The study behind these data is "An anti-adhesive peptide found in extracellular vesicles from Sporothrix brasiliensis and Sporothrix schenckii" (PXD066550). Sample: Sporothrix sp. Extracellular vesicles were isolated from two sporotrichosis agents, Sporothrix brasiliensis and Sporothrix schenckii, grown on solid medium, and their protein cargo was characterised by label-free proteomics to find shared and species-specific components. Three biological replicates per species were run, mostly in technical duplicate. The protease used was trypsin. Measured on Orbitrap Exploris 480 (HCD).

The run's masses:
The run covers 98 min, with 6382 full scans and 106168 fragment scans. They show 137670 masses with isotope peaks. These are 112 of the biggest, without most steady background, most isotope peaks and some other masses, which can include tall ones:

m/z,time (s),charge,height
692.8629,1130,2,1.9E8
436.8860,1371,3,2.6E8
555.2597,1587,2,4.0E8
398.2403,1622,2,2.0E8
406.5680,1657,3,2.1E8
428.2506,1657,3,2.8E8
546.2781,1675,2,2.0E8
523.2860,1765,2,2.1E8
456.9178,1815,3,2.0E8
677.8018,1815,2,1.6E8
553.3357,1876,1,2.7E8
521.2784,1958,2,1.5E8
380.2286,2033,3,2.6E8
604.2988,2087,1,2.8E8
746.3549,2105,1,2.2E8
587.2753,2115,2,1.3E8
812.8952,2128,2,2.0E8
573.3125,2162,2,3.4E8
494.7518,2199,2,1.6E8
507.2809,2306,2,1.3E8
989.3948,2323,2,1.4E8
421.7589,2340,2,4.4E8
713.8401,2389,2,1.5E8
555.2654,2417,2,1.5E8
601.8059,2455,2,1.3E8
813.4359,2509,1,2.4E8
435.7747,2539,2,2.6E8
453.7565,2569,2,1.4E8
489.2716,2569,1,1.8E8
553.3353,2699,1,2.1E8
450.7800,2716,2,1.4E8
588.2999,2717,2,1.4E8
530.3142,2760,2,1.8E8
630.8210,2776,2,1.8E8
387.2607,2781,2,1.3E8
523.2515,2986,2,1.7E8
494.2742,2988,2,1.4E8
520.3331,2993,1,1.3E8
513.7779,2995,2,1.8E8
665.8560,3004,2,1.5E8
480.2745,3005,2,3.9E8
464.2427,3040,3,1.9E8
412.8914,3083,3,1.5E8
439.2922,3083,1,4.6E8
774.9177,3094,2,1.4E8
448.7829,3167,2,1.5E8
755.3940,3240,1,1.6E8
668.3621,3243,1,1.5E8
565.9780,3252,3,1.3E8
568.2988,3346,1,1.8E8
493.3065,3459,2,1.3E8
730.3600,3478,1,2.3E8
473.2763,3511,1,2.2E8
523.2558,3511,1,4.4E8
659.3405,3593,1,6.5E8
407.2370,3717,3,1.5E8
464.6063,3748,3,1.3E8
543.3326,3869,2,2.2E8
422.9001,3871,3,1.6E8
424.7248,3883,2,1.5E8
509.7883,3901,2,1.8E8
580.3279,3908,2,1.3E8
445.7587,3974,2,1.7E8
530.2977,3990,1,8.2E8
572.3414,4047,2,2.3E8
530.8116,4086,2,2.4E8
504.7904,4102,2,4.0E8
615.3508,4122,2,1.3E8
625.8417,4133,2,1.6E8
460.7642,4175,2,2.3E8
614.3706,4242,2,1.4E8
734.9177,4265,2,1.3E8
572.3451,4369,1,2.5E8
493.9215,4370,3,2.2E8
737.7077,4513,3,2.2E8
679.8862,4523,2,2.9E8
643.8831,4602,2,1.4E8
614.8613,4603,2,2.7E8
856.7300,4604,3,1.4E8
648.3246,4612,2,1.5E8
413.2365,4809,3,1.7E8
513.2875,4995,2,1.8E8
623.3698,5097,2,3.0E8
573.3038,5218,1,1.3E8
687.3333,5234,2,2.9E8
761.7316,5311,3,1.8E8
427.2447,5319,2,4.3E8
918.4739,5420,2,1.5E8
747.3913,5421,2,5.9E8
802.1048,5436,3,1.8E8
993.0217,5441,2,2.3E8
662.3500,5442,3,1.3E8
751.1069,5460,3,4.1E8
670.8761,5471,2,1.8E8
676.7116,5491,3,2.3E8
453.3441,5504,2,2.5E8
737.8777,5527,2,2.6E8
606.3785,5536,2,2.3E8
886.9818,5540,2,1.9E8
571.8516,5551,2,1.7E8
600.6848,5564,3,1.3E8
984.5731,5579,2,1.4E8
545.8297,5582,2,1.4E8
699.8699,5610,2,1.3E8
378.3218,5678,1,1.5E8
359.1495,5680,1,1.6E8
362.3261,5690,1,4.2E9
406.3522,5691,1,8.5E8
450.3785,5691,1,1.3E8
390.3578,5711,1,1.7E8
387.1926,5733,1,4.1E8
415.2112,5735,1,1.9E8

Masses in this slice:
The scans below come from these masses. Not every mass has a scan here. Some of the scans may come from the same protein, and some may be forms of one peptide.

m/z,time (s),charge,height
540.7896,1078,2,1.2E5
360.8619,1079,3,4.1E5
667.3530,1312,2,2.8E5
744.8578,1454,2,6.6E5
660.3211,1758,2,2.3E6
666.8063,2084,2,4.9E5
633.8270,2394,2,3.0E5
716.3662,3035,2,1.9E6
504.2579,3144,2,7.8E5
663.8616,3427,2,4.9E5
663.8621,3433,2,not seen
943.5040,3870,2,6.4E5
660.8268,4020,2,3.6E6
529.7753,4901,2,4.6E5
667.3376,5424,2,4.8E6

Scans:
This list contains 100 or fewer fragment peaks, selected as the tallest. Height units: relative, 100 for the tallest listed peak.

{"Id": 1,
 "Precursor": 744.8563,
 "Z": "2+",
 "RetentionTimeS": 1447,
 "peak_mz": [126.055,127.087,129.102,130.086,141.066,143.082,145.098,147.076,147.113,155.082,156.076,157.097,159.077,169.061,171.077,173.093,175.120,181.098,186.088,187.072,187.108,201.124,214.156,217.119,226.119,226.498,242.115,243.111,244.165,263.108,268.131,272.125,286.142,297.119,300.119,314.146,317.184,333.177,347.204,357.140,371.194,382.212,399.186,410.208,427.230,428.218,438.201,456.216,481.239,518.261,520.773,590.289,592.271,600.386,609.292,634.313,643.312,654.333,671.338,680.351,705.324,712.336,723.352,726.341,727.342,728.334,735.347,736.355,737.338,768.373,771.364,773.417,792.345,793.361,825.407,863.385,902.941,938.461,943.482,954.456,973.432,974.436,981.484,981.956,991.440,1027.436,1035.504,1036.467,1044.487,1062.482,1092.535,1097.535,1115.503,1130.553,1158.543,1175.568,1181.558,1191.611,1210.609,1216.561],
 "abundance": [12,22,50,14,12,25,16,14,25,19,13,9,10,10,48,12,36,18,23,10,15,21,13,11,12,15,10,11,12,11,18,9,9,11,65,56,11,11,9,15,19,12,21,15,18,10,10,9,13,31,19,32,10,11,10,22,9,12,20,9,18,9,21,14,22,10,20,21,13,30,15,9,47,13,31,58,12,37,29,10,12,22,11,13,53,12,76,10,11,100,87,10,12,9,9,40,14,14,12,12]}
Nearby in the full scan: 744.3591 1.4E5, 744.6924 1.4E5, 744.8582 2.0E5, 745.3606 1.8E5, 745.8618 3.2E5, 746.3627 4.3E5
First choice: ANQLAQASDNEATR
Reliability: 50%
Other possibilities: ANQLAQASENDATR (50%)
Protein: Pre-mRNA-splicing factor cef1 (CEF1, A0ABP0B261, Sporothrix eucalyptigena), if the peptide is right
Annotated peaks, taking the likeliest candidate: 175.120 = y1, 347.204 = y3, 590.289 = y5, 705.324 = y6, 792.345 = y7, 863.385 = y8, 991.440 = y9, 1062.482 = y10, 1175.568 = y11, 186.088 = b2, 314.146 = b3, 427.230 = b4, 973.432 = y9-H2O, 1158.543 = y11-NH3, 643.312 = y12-H2O^2, 169.061 = b2-NH3, 297.119 = b3-NH3, 410.208 = b4-NH3, 481.239 = b5-NH3

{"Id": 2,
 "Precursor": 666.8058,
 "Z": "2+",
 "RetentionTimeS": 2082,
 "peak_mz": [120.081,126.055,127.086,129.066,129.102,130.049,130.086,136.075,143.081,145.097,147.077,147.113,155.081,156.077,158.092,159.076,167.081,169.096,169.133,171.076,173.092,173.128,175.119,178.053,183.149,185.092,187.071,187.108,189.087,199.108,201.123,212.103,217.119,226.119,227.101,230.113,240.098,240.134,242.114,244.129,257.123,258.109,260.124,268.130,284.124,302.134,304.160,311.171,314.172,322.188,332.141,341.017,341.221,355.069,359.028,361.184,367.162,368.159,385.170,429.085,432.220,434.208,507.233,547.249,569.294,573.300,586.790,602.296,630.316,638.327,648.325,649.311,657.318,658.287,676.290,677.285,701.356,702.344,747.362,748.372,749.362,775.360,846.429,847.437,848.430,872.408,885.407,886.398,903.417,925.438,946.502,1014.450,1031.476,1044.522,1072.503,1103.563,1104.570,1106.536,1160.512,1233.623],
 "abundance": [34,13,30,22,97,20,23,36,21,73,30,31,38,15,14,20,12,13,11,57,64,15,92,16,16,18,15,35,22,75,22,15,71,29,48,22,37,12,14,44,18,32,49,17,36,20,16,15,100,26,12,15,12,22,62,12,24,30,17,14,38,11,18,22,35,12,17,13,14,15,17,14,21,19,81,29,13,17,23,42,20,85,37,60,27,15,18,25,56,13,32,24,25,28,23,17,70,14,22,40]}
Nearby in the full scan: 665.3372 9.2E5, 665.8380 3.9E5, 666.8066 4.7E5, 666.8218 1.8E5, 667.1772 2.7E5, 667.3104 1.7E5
First choice: TAEQQVEDAADR
Reliability: 99%
Protein: Pre-mRNA-splicing factor cef1 (CEF1, A0ABP0B261, Sporothrix eucalyptigena)
Annotated peaks: 175.119 = y1, 361.184 = y3, 432.220 = y4, 547.249 = y5, 676.290 = y6, 775.360 = y7, 903.417 = y8, 1031.476 = y9, 1160.512 = y10, 173.092 = b2, 302.134 = b3, 657.318 = b6, 158.092 = y1-NH3, 885.407 = y8-H2O, 886.398 = y8-NH3, 1014.450 = y9-NH3, 507.233 = y9-H2O^2, 155.081 = b2-H2O, 284.124 = b3-H2O, 145.097 = a2, 658.287 = p-NH3^2, 258.109 = int. DAA

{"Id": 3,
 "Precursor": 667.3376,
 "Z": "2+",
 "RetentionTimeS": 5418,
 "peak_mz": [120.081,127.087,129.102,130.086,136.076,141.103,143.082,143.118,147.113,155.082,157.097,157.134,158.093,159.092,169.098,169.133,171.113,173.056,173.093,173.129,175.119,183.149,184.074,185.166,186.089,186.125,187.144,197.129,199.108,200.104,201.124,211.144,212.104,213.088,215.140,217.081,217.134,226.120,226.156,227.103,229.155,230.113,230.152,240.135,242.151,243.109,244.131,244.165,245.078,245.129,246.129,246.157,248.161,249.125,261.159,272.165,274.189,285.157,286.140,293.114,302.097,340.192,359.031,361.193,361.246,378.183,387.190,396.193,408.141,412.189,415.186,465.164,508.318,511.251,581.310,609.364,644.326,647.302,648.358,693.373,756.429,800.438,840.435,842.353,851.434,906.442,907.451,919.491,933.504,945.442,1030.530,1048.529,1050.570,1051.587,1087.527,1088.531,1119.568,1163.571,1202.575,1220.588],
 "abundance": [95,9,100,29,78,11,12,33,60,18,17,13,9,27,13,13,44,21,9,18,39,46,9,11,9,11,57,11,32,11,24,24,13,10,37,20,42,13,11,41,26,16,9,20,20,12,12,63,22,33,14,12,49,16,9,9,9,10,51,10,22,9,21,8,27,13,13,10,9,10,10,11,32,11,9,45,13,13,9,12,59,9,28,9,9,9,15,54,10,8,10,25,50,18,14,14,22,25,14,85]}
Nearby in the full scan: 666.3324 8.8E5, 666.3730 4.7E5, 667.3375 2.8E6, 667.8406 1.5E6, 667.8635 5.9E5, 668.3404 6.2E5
First choice: IGDEYFTFLTK
Reliability: 99%
Protein: T-complex protein 1 subunit gamma (CCT3, A0ABP0E2E1, Sporothrix epigloea)
Annotated peaks: 147.113 = y1, 248.161 = y2, 361.246 = y3, 508.318 = y4, 609.364 = y5, 756.429 = y6, 919.491 = y7, 1048.529 = y8, 1163.571 = y9, 1220.588 = y10, 171.113 = b2, 286.140 = b3, 415.186 = b4, 129.102 = y1-H2O, 130.086 = y1-NH3, 230.152 = y2-H2O, 1030.530 = y8-H2O, 1202.575 = y10-H2O, 143.118 = a2, 387.190 = a4, 302.097 = int. GDE, 378.183 = int. FTF-H2O, 396.193 = int. FTF, 408.141 = int. DEY, 412.189 = int. YFT, 465.164 = int. GDEY, 120.081 = immonium F, 136.076 = immonium Y

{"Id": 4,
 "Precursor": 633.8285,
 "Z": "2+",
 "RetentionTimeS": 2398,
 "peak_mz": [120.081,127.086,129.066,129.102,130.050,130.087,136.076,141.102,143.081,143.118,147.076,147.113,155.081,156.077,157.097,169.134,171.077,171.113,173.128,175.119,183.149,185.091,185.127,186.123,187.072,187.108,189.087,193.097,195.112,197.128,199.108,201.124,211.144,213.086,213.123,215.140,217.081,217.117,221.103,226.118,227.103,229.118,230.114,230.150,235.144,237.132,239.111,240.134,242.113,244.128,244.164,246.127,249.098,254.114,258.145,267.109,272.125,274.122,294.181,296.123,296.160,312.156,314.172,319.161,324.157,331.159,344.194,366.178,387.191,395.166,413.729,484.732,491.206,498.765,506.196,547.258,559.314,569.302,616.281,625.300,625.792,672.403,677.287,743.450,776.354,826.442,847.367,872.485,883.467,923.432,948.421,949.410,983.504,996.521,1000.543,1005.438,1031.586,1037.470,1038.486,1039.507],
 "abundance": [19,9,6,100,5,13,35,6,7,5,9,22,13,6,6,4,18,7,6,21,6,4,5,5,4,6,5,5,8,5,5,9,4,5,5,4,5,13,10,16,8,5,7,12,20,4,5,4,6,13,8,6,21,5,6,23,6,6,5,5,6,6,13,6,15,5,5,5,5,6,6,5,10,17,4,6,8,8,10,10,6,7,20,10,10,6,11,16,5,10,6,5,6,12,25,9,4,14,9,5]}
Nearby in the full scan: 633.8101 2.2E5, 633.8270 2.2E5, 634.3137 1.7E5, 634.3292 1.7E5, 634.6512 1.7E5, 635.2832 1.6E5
First choice: EHQEALAALER
Reliability: 99%
Protein: Pre-mRNA-splicing factor cef1 (CEF1, A0ABP0B261, Sporothrix eucalyptigena)
Annotated peaks: 175.119 = y1, 559.314 = y5, 672.403 = y6, 743.450 = y7, 872.485 = y8, 1000.543 = y9, 569.302 = y10^2, 267.109 = b2, 395.166 = b3, 983.504 = y9-NH3, 249.098 = b2-H2O, 506.196 = b4-H2O, 239.111 = a2

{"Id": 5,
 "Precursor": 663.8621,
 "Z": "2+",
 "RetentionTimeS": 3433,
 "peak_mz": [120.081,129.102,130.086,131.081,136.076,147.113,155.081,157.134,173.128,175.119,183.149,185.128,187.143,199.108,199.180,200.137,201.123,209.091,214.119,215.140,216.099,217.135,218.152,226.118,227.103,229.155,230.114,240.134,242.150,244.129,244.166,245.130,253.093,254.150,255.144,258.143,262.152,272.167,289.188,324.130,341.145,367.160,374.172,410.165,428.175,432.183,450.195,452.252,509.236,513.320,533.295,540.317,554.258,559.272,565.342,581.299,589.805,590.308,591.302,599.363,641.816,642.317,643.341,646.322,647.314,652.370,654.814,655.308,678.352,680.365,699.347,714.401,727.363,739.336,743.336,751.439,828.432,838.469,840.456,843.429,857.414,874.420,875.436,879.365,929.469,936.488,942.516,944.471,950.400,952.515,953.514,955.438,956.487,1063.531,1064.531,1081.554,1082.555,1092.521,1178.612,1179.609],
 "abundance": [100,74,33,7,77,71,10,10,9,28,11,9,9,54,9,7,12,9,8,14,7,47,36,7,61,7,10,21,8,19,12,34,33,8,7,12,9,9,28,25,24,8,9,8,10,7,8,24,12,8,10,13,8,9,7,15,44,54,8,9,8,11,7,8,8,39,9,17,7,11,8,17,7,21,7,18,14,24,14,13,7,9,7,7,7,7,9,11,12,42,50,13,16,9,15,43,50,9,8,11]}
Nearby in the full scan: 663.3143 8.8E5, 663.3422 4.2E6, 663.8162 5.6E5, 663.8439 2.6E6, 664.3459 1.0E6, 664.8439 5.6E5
First choice: [Carbamyl]-TLIQNAGQSPVR
Reliability: 35%
Protein: T-complex protein 1 subunit gamma (CCT3, A0ABP0E2E1, Sporothrix epigloea), if the peptide is right
Annotated peaks: 175.119 = y1, 643.341 = y6, 714.401 = y7, 828.432 = y8, 258.143 = b2, 956.487 = b9, 240.134 = b2-H2O

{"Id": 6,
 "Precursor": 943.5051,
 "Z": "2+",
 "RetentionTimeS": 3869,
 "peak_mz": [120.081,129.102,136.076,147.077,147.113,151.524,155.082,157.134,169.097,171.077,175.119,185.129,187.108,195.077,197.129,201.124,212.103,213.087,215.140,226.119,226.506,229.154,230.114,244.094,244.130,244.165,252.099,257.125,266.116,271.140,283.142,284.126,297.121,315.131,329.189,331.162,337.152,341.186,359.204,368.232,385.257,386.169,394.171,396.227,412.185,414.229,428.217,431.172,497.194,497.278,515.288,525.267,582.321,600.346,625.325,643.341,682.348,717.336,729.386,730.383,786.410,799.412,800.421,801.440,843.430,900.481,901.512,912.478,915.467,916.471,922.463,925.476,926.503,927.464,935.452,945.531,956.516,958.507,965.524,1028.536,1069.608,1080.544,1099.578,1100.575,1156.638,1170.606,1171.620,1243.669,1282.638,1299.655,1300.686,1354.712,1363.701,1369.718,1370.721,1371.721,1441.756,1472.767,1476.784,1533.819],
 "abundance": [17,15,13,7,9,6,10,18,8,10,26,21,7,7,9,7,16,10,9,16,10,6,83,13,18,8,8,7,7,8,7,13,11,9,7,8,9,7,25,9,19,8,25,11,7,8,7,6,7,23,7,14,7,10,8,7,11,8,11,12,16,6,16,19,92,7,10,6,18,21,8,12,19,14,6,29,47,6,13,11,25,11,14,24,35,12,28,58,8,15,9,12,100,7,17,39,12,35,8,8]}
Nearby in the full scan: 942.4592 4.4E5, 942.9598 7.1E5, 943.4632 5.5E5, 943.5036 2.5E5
First choice: ALTQTQSSLLGGENTPLR
Reliability: 99%
Protein: Pre-mRNA-splicing factor cef1 (CEF1, A0ABP0B261, Sporothrix eucalyptigena)
Annotated peaks: 175.119 = y1, 385.257 = y3, 600.346 = y5, 729.386 = y6, 786.410 = y7, 843.430 = y8, 956.516 = y9, 1069.608 = y10, 1156.638 = y11, 1243.669 = y12, 1371.721 = y13, 1472.767 = y14, 185.129 = b2, 414.229 = b4, 515.288 = b5, 643.341 = b6, 730.383 = b7, 368.232 = y3-NH3, 1354.712 = y13-NH3, 396.227 = b4-H2O, 497.278 = b5-H2O, 625.325 = b6-H2O, 912.478 = b9-H2O, 157.134 = a2, 331.162 = int. TQT
Probable co-eluting peptide: ENAEAAQAALDAGEALPSR (2+), giving 244.094 = b2, 315.131 = b3, 359.204 = y3, 800.421 = y8, 1028.536 = y10, 1099.578 = y11, 1170.606 = y12

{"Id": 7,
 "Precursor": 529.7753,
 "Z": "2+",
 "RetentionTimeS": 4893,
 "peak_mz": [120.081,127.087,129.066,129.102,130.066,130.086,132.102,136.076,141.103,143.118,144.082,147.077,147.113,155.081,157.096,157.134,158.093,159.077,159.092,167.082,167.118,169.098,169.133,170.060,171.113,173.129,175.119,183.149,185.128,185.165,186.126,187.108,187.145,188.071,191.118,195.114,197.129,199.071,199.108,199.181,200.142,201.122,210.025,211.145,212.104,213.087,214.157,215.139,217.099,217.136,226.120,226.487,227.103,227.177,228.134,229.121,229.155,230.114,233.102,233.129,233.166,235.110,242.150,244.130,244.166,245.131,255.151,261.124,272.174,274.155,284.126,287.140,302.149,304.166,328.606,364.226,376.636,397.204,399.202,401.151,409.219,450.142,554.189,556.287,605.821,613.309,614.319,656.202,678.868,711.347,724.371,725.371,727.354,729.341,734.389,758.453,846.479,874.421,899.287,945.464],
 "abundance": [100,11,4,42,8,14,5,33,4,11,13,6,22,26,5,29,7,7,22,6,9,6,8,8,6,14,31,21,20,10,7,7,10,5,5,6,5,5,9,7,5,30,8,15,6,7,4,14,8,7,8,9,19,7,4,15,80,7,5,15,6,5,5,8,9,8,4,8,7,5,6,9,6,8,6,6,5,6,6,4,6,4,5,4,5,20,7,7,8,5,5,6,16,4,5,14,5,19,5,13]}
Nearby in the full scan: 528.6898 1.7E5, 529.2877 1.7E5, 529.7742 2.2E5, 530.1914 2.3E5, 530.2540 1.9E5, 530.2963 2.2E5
First choice: IAFNGFFSR
Reliability: 99%
Protein: DNA kinase/phosphatase Pnk1 (pnk1, A0ABP0CZX4, Sporothrix eucalyptigena)
Annotated peaks: 175.119 = y1, 409.219 = y3, 556.287 = y4, 613.309 = y5, 727.354 = y6, 874.421 = y7, 945.464 = y8, 185.128 = b2, 158.093 = y1-NH3, 167.118 = b2-H2O, 157.134 = a2, 120.081 = immonium F

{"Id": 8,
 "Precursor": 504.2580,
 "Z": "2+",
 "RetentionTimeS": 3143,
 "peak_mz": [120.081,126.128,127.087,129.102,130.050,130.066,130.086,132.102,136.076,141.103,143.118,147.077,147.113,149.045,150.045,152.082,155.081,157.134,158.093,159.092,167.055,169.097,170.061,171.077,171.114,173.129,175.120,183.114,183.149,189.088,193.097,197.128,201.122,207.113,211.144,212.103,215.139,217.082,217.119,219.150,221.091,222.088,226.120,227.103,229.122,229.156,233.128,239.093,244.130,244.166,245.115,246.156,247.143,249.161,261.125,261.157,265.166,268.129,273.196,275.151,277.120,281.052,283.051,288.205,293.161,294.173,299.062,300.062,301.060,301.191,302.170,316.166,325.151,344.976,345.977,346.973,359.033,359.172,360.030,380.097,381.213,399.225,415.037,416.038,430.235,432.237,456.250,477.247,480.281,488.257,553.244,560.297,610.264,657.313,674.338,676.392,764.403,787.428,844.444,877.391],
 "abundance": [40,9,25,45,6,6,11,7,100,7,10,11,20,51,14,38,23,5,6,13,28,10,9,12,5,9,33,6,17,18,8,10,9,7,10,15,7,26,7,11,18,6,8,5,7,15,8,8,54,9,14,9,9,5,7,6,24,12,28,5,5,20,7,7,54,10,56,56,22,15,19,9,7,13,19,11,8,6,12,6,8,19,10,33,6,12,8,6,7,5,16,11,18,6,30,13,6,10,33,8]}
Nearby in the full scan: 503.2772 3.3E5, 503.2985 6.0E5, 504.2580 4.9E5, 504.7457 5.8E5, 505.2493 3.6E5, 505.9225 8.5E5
First choice: YGLNQWAR
Reliability: 99%
Protein: Pre-mRNA-splicing factor cef1 (CEF1, A0ABP0B261, Sporothrix eucalyptigena)
Annotated peaks: 175.120 = y1, 246.156 = y2, 432.237 = y3, 560.297 = y4, 674.338 = y5, 787.428 = y6, 844.444 = y7, 221.091 = b2, 158.093 = y1-NH3, 657.313 = y5-NH3, 316.166 = b3-H2O, 193.097 = a2, 136.076 = immonium Y, 159.092 = immonium W

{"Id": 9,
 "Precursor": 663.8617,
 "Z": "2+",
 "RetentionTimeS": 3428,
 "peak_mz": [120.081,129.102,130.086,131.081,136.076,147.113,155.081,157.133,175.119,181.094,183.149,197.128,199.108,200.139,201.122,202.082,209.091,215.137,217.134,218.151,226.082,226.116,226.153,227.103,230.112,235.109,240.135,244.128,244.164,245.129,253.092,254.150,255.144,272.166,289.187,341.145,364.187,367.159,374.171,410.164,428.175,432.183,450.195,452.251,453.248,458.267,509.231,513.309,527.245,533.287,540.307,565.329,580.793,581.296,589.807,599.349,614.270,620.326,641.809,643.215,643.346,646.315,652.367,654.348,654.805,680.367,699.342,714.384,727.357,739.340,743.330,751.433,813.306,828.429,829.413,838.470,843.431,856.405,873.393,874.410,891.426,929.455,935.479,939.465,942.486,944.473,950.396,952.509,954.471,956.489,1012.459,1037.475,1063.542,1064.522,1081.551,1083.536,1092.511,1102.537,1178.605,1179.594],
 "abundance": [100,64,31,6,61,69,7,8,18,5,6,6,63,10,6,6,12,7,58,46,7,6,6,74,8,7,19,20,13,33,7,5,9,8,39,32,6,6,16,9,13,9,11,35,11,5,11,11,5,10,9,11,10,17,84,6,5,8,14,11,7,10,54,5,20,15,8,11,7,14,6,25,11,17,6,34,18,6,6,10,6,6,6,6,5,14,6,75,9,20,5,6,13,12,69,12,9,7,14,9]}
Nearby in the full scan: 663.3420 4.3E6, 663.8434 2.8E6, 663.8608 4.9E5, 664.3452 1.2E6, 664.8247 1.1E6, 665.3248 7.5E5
First choice: [Carbamyl]-TLIQNAGQSPVR
Reliability: 35%
Protein: T-complex protein 1 subunit gamma (CCT3, A0ABP0E2E1, Sporothrix epigloea), if the peptide is right
Annotated peaks: 175.119 = y1, 458.267 = y4, 643.346 = y6, 714.384 = y7, 828.429 = y8, 956.489 = b9, 240.135 = b2-H2O, 939.465 = b9-NH3

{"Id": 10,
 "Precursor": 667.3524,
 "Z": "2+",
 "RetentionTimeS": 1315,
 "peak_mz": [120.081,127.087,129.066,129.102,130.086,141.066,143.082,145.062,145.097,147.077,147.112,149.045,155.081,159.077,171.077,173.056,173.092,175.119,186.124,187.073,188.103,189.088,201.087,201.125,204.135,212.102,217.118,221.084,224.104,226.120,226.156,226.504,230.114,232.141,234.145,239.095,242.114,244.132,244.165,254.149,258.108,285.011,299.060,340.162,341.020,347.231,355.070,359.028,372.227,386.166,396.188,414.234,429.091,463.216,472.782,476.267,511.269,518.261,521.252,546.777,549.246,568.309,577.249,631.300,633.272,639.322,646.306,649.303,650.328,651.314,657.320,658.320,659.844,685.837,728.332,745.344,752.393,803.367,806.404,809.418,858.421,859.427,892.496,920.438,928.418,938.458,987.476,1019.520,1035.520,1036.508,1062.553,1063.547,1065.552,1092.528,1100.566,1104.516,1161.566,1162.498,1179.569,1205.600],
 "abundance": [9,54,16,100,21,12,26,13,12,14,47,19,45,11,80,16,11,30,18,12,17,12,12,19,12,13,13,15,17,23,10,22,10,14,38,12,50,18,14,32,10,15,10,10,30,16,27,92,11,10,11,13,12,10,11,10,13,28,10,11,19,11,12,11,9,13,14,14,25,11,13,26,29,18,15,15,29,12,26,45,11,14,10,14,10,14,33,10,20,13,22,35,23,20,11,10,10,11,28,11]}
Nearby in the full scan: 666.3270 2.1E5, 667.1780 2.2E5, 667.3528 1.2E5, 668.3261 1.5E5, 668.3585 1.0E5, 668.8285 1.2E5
First choice: KGESQTNIEISK
Reliability: 90%
Protein: T-complex protein 1 subunit gamma (CCT3, A0ABP0E2E1, Sporothrix epigloea)
Annotated peaks: 147.112 = y1, 234.145 = y2, 347.231 = y3, 476.267 = y4, 1019.520 = y9, 1205.600 = y11, 186.124 = b2, 631.300 = b6, 745.344 = b7, 858.421 = b8, 987.476 = b9, 1100.566 = b10, 129.102 = y1-H2O, 130.086 = y1-NH3, 217.118 = y2-NH3, 728.332 = b7-NH3

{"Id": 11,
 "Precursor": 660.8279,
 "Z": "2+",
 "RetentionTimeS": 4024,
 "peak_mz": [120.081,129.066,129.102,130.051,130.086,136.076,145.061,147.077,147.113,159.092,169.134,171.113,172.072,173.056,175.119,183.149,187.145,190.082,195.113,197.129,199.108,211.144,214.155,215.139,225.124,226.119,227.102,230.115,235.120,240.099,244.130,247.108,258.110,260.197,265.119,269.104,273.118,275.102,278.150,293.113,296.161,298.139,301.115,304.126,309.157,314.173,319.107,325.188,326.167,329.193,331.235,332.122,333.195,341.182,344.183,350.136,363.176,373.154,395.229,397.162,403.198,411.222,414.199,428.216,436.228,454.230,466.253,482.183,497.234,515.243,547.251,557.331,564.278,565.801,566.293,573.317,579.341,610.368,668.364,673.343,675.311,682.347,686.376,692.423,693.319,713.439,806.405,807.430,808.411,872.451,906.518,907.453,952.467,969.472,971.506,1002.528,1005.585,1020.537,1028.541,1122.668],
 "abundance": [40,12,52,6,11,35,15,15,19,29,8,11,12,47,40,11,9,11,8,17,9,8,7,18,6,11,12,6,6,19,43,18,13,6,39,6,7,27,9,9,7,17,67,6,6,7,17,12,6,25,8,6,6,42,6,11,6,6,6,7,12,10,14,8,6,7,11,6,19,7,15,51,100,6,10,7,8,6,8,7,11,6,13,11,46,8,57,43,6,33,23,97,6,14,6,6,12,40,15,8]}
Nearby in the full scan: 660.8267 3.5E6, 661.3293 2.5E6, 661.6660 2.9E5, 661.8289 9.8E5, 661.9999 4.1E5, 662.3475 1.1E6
First choice: EYGVWEPEAIK
Reliability: 99%
Protein: T-complex protein 1 subunit gamma (CCT3, A0ABP0E2E1, Sporothrix epigloea)
Annotated peaks: 147.113 = y1, 260.197 = y2, 331.235 = y3, 557.331 = y5, 686.376 = y6, 872.451 = y7, 1028.541 = y9, 293.113 = b2, 350.136 = b3, 129.102 = y1-H2O, 130.086 = y1-NH3, 668.364 = y6-H2O, 428.216 = y7-NH3^2, 275.102 = b2-H2O, 332.122 = b3-H2O, 265.119 = a2, 136.076 = immonium Y, 159.092 = immonium W

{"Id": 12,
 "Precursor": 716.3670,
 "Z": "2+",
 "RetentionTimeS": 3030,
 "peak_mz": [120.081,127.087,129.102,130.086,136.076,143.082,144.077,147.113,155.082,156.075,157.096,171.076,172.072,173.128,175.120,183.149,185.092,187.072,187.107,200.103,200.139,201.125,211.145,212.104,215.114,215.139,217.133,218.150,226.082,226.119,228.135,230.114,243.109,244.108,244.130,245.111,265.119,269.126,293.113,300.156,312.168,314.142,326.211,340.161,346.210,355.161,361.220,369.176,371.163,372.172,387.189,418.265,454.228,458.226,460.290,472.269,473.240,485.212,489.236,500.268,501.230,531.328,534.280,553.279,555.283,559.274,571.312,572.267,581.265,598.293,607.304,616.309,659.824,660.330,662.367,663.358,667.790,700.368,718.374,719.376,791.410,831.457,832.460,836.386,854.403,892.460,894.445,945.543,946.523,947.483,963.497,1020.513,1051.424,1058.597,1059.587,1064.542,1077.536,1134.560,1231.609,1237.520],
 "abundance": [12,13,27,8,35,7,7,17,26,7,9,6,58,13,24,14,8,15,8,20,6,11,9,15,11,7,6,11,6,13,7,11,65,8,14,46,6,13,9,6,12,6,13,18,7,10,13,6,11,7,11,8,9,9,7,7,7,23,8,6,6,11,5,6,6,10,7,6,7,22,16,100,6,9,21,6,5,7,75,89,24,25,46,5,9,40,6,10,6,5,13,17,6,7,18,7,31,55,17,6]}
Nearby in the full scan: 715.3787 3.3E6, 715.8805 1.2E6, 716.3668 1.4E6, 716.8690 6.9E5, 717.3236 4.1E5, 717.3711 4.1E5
First choice: LSPGGGATEMAVSVR
Reliability: 99%
Protein: T-complex protein 1 subunit gamma (CCT3, A0ABP0E2E1, Sporothrix epigloea)
Annotated peaks: 175.120 = y1, 361.220 = y3, 460.290 = y4, 531.328 = y5, 662.367 = y6, 791.410 = y7, 892.460 = y8, 963.497 = y9, 1020.513 = y10, 1077.536 = y11, 1134.560 = y12, 1231.609 = y13, 616.309 = y13^2, 659.824 = y14^2, 201.125 = b2, 473.240 = y9-H2O^2, 559.274 = y12-NH3^2, 607.304 = y13-H2O^2, 173.128 = a2, 172.072 = int. GGG, 212.104 = int. PGG, 230.114 = int. GAT, 243.109 = int. GGGA, 269.126 = int. PGGG, 340.161 = int. PGGGA

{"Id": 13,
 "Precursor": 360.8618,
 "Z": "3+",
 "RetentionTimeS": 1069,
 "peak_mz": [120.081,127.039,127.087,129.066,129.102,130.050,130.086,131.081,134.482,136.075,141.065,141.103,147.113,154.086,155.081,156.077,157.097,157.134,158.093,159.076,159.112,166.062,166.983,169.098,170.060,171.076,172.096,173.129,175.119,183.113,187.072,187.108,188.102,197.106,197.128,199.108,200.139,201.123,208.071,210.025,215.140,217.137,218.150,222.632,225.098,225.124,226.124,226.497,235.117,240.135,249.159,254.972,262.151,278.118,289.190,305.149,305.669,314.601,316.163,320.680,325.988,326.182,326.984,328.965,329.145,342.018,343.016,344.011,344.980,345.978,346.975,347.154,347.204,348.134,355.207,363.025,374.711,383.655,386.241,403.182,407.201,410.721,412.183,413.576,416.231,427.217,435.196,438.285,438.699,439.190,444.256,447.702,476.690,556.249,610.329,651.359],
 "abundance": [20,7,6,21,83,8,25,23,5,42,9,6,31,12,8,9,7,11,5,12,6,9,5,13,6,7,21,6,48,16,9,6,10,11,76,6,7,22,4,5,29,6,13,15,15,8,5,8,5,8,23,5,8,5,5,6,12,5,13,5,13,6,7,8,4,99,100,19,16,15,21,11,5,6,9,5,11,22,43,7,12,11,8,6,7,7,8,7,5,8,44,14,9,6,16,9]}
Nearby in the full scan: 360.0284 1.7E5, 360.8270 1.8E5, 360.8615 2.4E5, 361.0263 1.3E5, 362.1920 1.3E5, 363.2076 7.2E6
First choice: EIEVSHPAAK
Reliability: 99%
Protein: T-complex protein 1 subunit gamma (CCT3, A0ABP0E2E1, Sporothrix epigloea)
Annotated peaks: 147.113 = y1, 218.150 = y2, 289.190 = y3, 386.241 = y4, 262.151 = y5^2, 610.329 = y6, 305.669 = y6^2, 355.207 = y7^2, 129.102 = y1-H2O, 130.086 = y1-NH3, 200.139 = y2-H2O, 201.123 = y2-NH3, 410.721 = y8-H2O^2, 225.124 = b2-H2O, 215.140 = a2

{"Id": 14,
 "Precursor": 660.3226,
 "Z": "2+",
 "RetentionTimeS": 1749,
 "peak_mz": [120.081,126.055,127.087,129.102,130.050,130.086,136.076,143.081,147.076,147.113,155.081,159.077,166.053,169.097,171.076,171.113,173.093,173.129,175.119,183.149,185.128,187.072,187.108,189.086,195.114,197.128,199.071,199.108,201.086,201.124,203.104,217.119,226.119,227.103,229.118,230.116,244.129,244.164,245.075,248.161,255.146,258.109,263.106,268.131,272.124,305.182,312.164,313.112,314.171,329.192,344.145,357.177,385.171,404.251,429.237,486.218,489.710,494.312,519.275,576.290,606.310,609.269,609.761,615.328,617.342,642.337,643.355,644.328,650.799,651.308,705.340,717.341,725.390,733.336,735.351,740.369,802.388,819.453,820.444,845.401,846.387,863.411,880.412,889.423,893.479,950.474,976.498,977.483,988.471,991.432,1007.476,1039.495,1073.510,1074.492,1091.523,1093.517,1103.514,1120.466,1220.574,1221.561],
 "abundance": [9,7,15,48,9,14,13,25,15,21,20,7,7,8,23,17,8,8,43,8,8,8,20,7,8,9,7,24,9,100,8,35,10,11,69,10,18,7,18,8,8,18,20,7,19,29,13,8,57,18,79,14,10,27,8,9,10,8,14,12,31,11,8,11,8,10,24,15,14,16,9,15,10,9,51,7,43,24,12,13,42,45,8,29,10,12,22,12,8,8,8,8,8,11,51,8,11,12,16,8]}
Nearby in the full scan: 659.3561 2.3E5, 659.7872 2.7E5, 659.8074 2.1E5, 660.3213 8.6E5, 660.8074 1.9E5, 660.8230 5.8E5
First choice: VEDLQESDVGTK
Reliability: 99%
Protein: T-complex protein 1 subunit gamma (CCT3, A0ABP0E2E1, Sporothrix epigloea)
Annotated peaks: 147.113 = y1, 248.161 = y2, 305.182 = y3, 404.251 = y4, 519.275 = y5, 606.310 = y6, 735.351 = y7, 863.411 = y8, 976.498 = y9, 1091.523 = y10, 1220.574 = y11, 229.118 = b2, 344.145 = b3, 129.102 = y1-H2O, 130.086 = y1-NH3, 717.341 = y7-H2O, 845.401 = y8-H2O, 846.387 = y8-NH3, 1073.510 = y10-H2O, 1074.492 = y10-NH3, 201.124 = a2, 272.124 = int. DVG, 357.177 = int. DLQ, 486.218 = int. EDLQ
Probable co-eluting peptide: QSDVSPEAMQAR (2+), giving 175.119 = y1, 576.290 = y5, 705.340 = y6, 802.388 = y7, 889.423 = y8, 1103.514 = y10

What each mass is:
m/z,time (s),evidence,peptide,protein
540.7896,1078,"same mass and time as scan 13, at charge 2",EIEVSHPAAK,CCT3
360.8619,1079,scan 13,EIEVSHPAAK,CCT3
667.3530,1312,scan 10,KGESQTNIEISK,CCT3
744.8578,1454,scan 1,ANQLAQASDNEATR (uncertain),"CEF1, if the peptide is right"
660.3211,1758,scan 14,VEDLQESDVGTK,CCT3
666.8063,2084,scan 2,TAEQQVEDAADR,CEF1
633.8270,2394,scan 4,EHQEALAALER,CEF1
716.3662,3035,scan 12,LSPGGGATEMAVSVR,CCT3
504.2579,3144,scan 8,YGLNQWAR,CEF1
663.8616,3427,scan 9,[Carbamyl]-TLIQNAGQSPVR (only a guess),"CCT3, if the peptide is right"
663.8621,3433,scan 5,[Carbamyl]-TLIQNAGQSPVR (only a guess),"CCT3, if the peptide is right"
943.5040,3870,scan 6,ALTQTQSSLLGGENTPLR,CEF1
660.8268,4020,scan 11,EYGVWEPEAIK,CCT3
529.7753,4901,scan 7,IAFNGFFSR,pnk1
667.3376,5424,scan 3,IGDEYFTFLTK,CCT3

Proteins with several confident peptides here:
- Scans 2, 4, 6 and 8: 4 peptides of Pre-mRNA-splicing factor cef1 (CEF1, A0ABP0B261, Sporothrix eucalyptigena). These scans cover residues 24-31, 390-407, 521-532 and 538-548 of its 797 residues. Scan 1 may belong here too.
- Scans 3, 10, 11, 12, 13 and 14: 6 peptides of T-complex protein 1 subunit gamma (CCT3, A0ABP0E2E1, Sporothrix epigloea). These scans cover residues 68-77, 250-261, 336-347, 356-366, 408-422 and 492-502 of its 539 residues. Scans 5 and 9 may belong here too.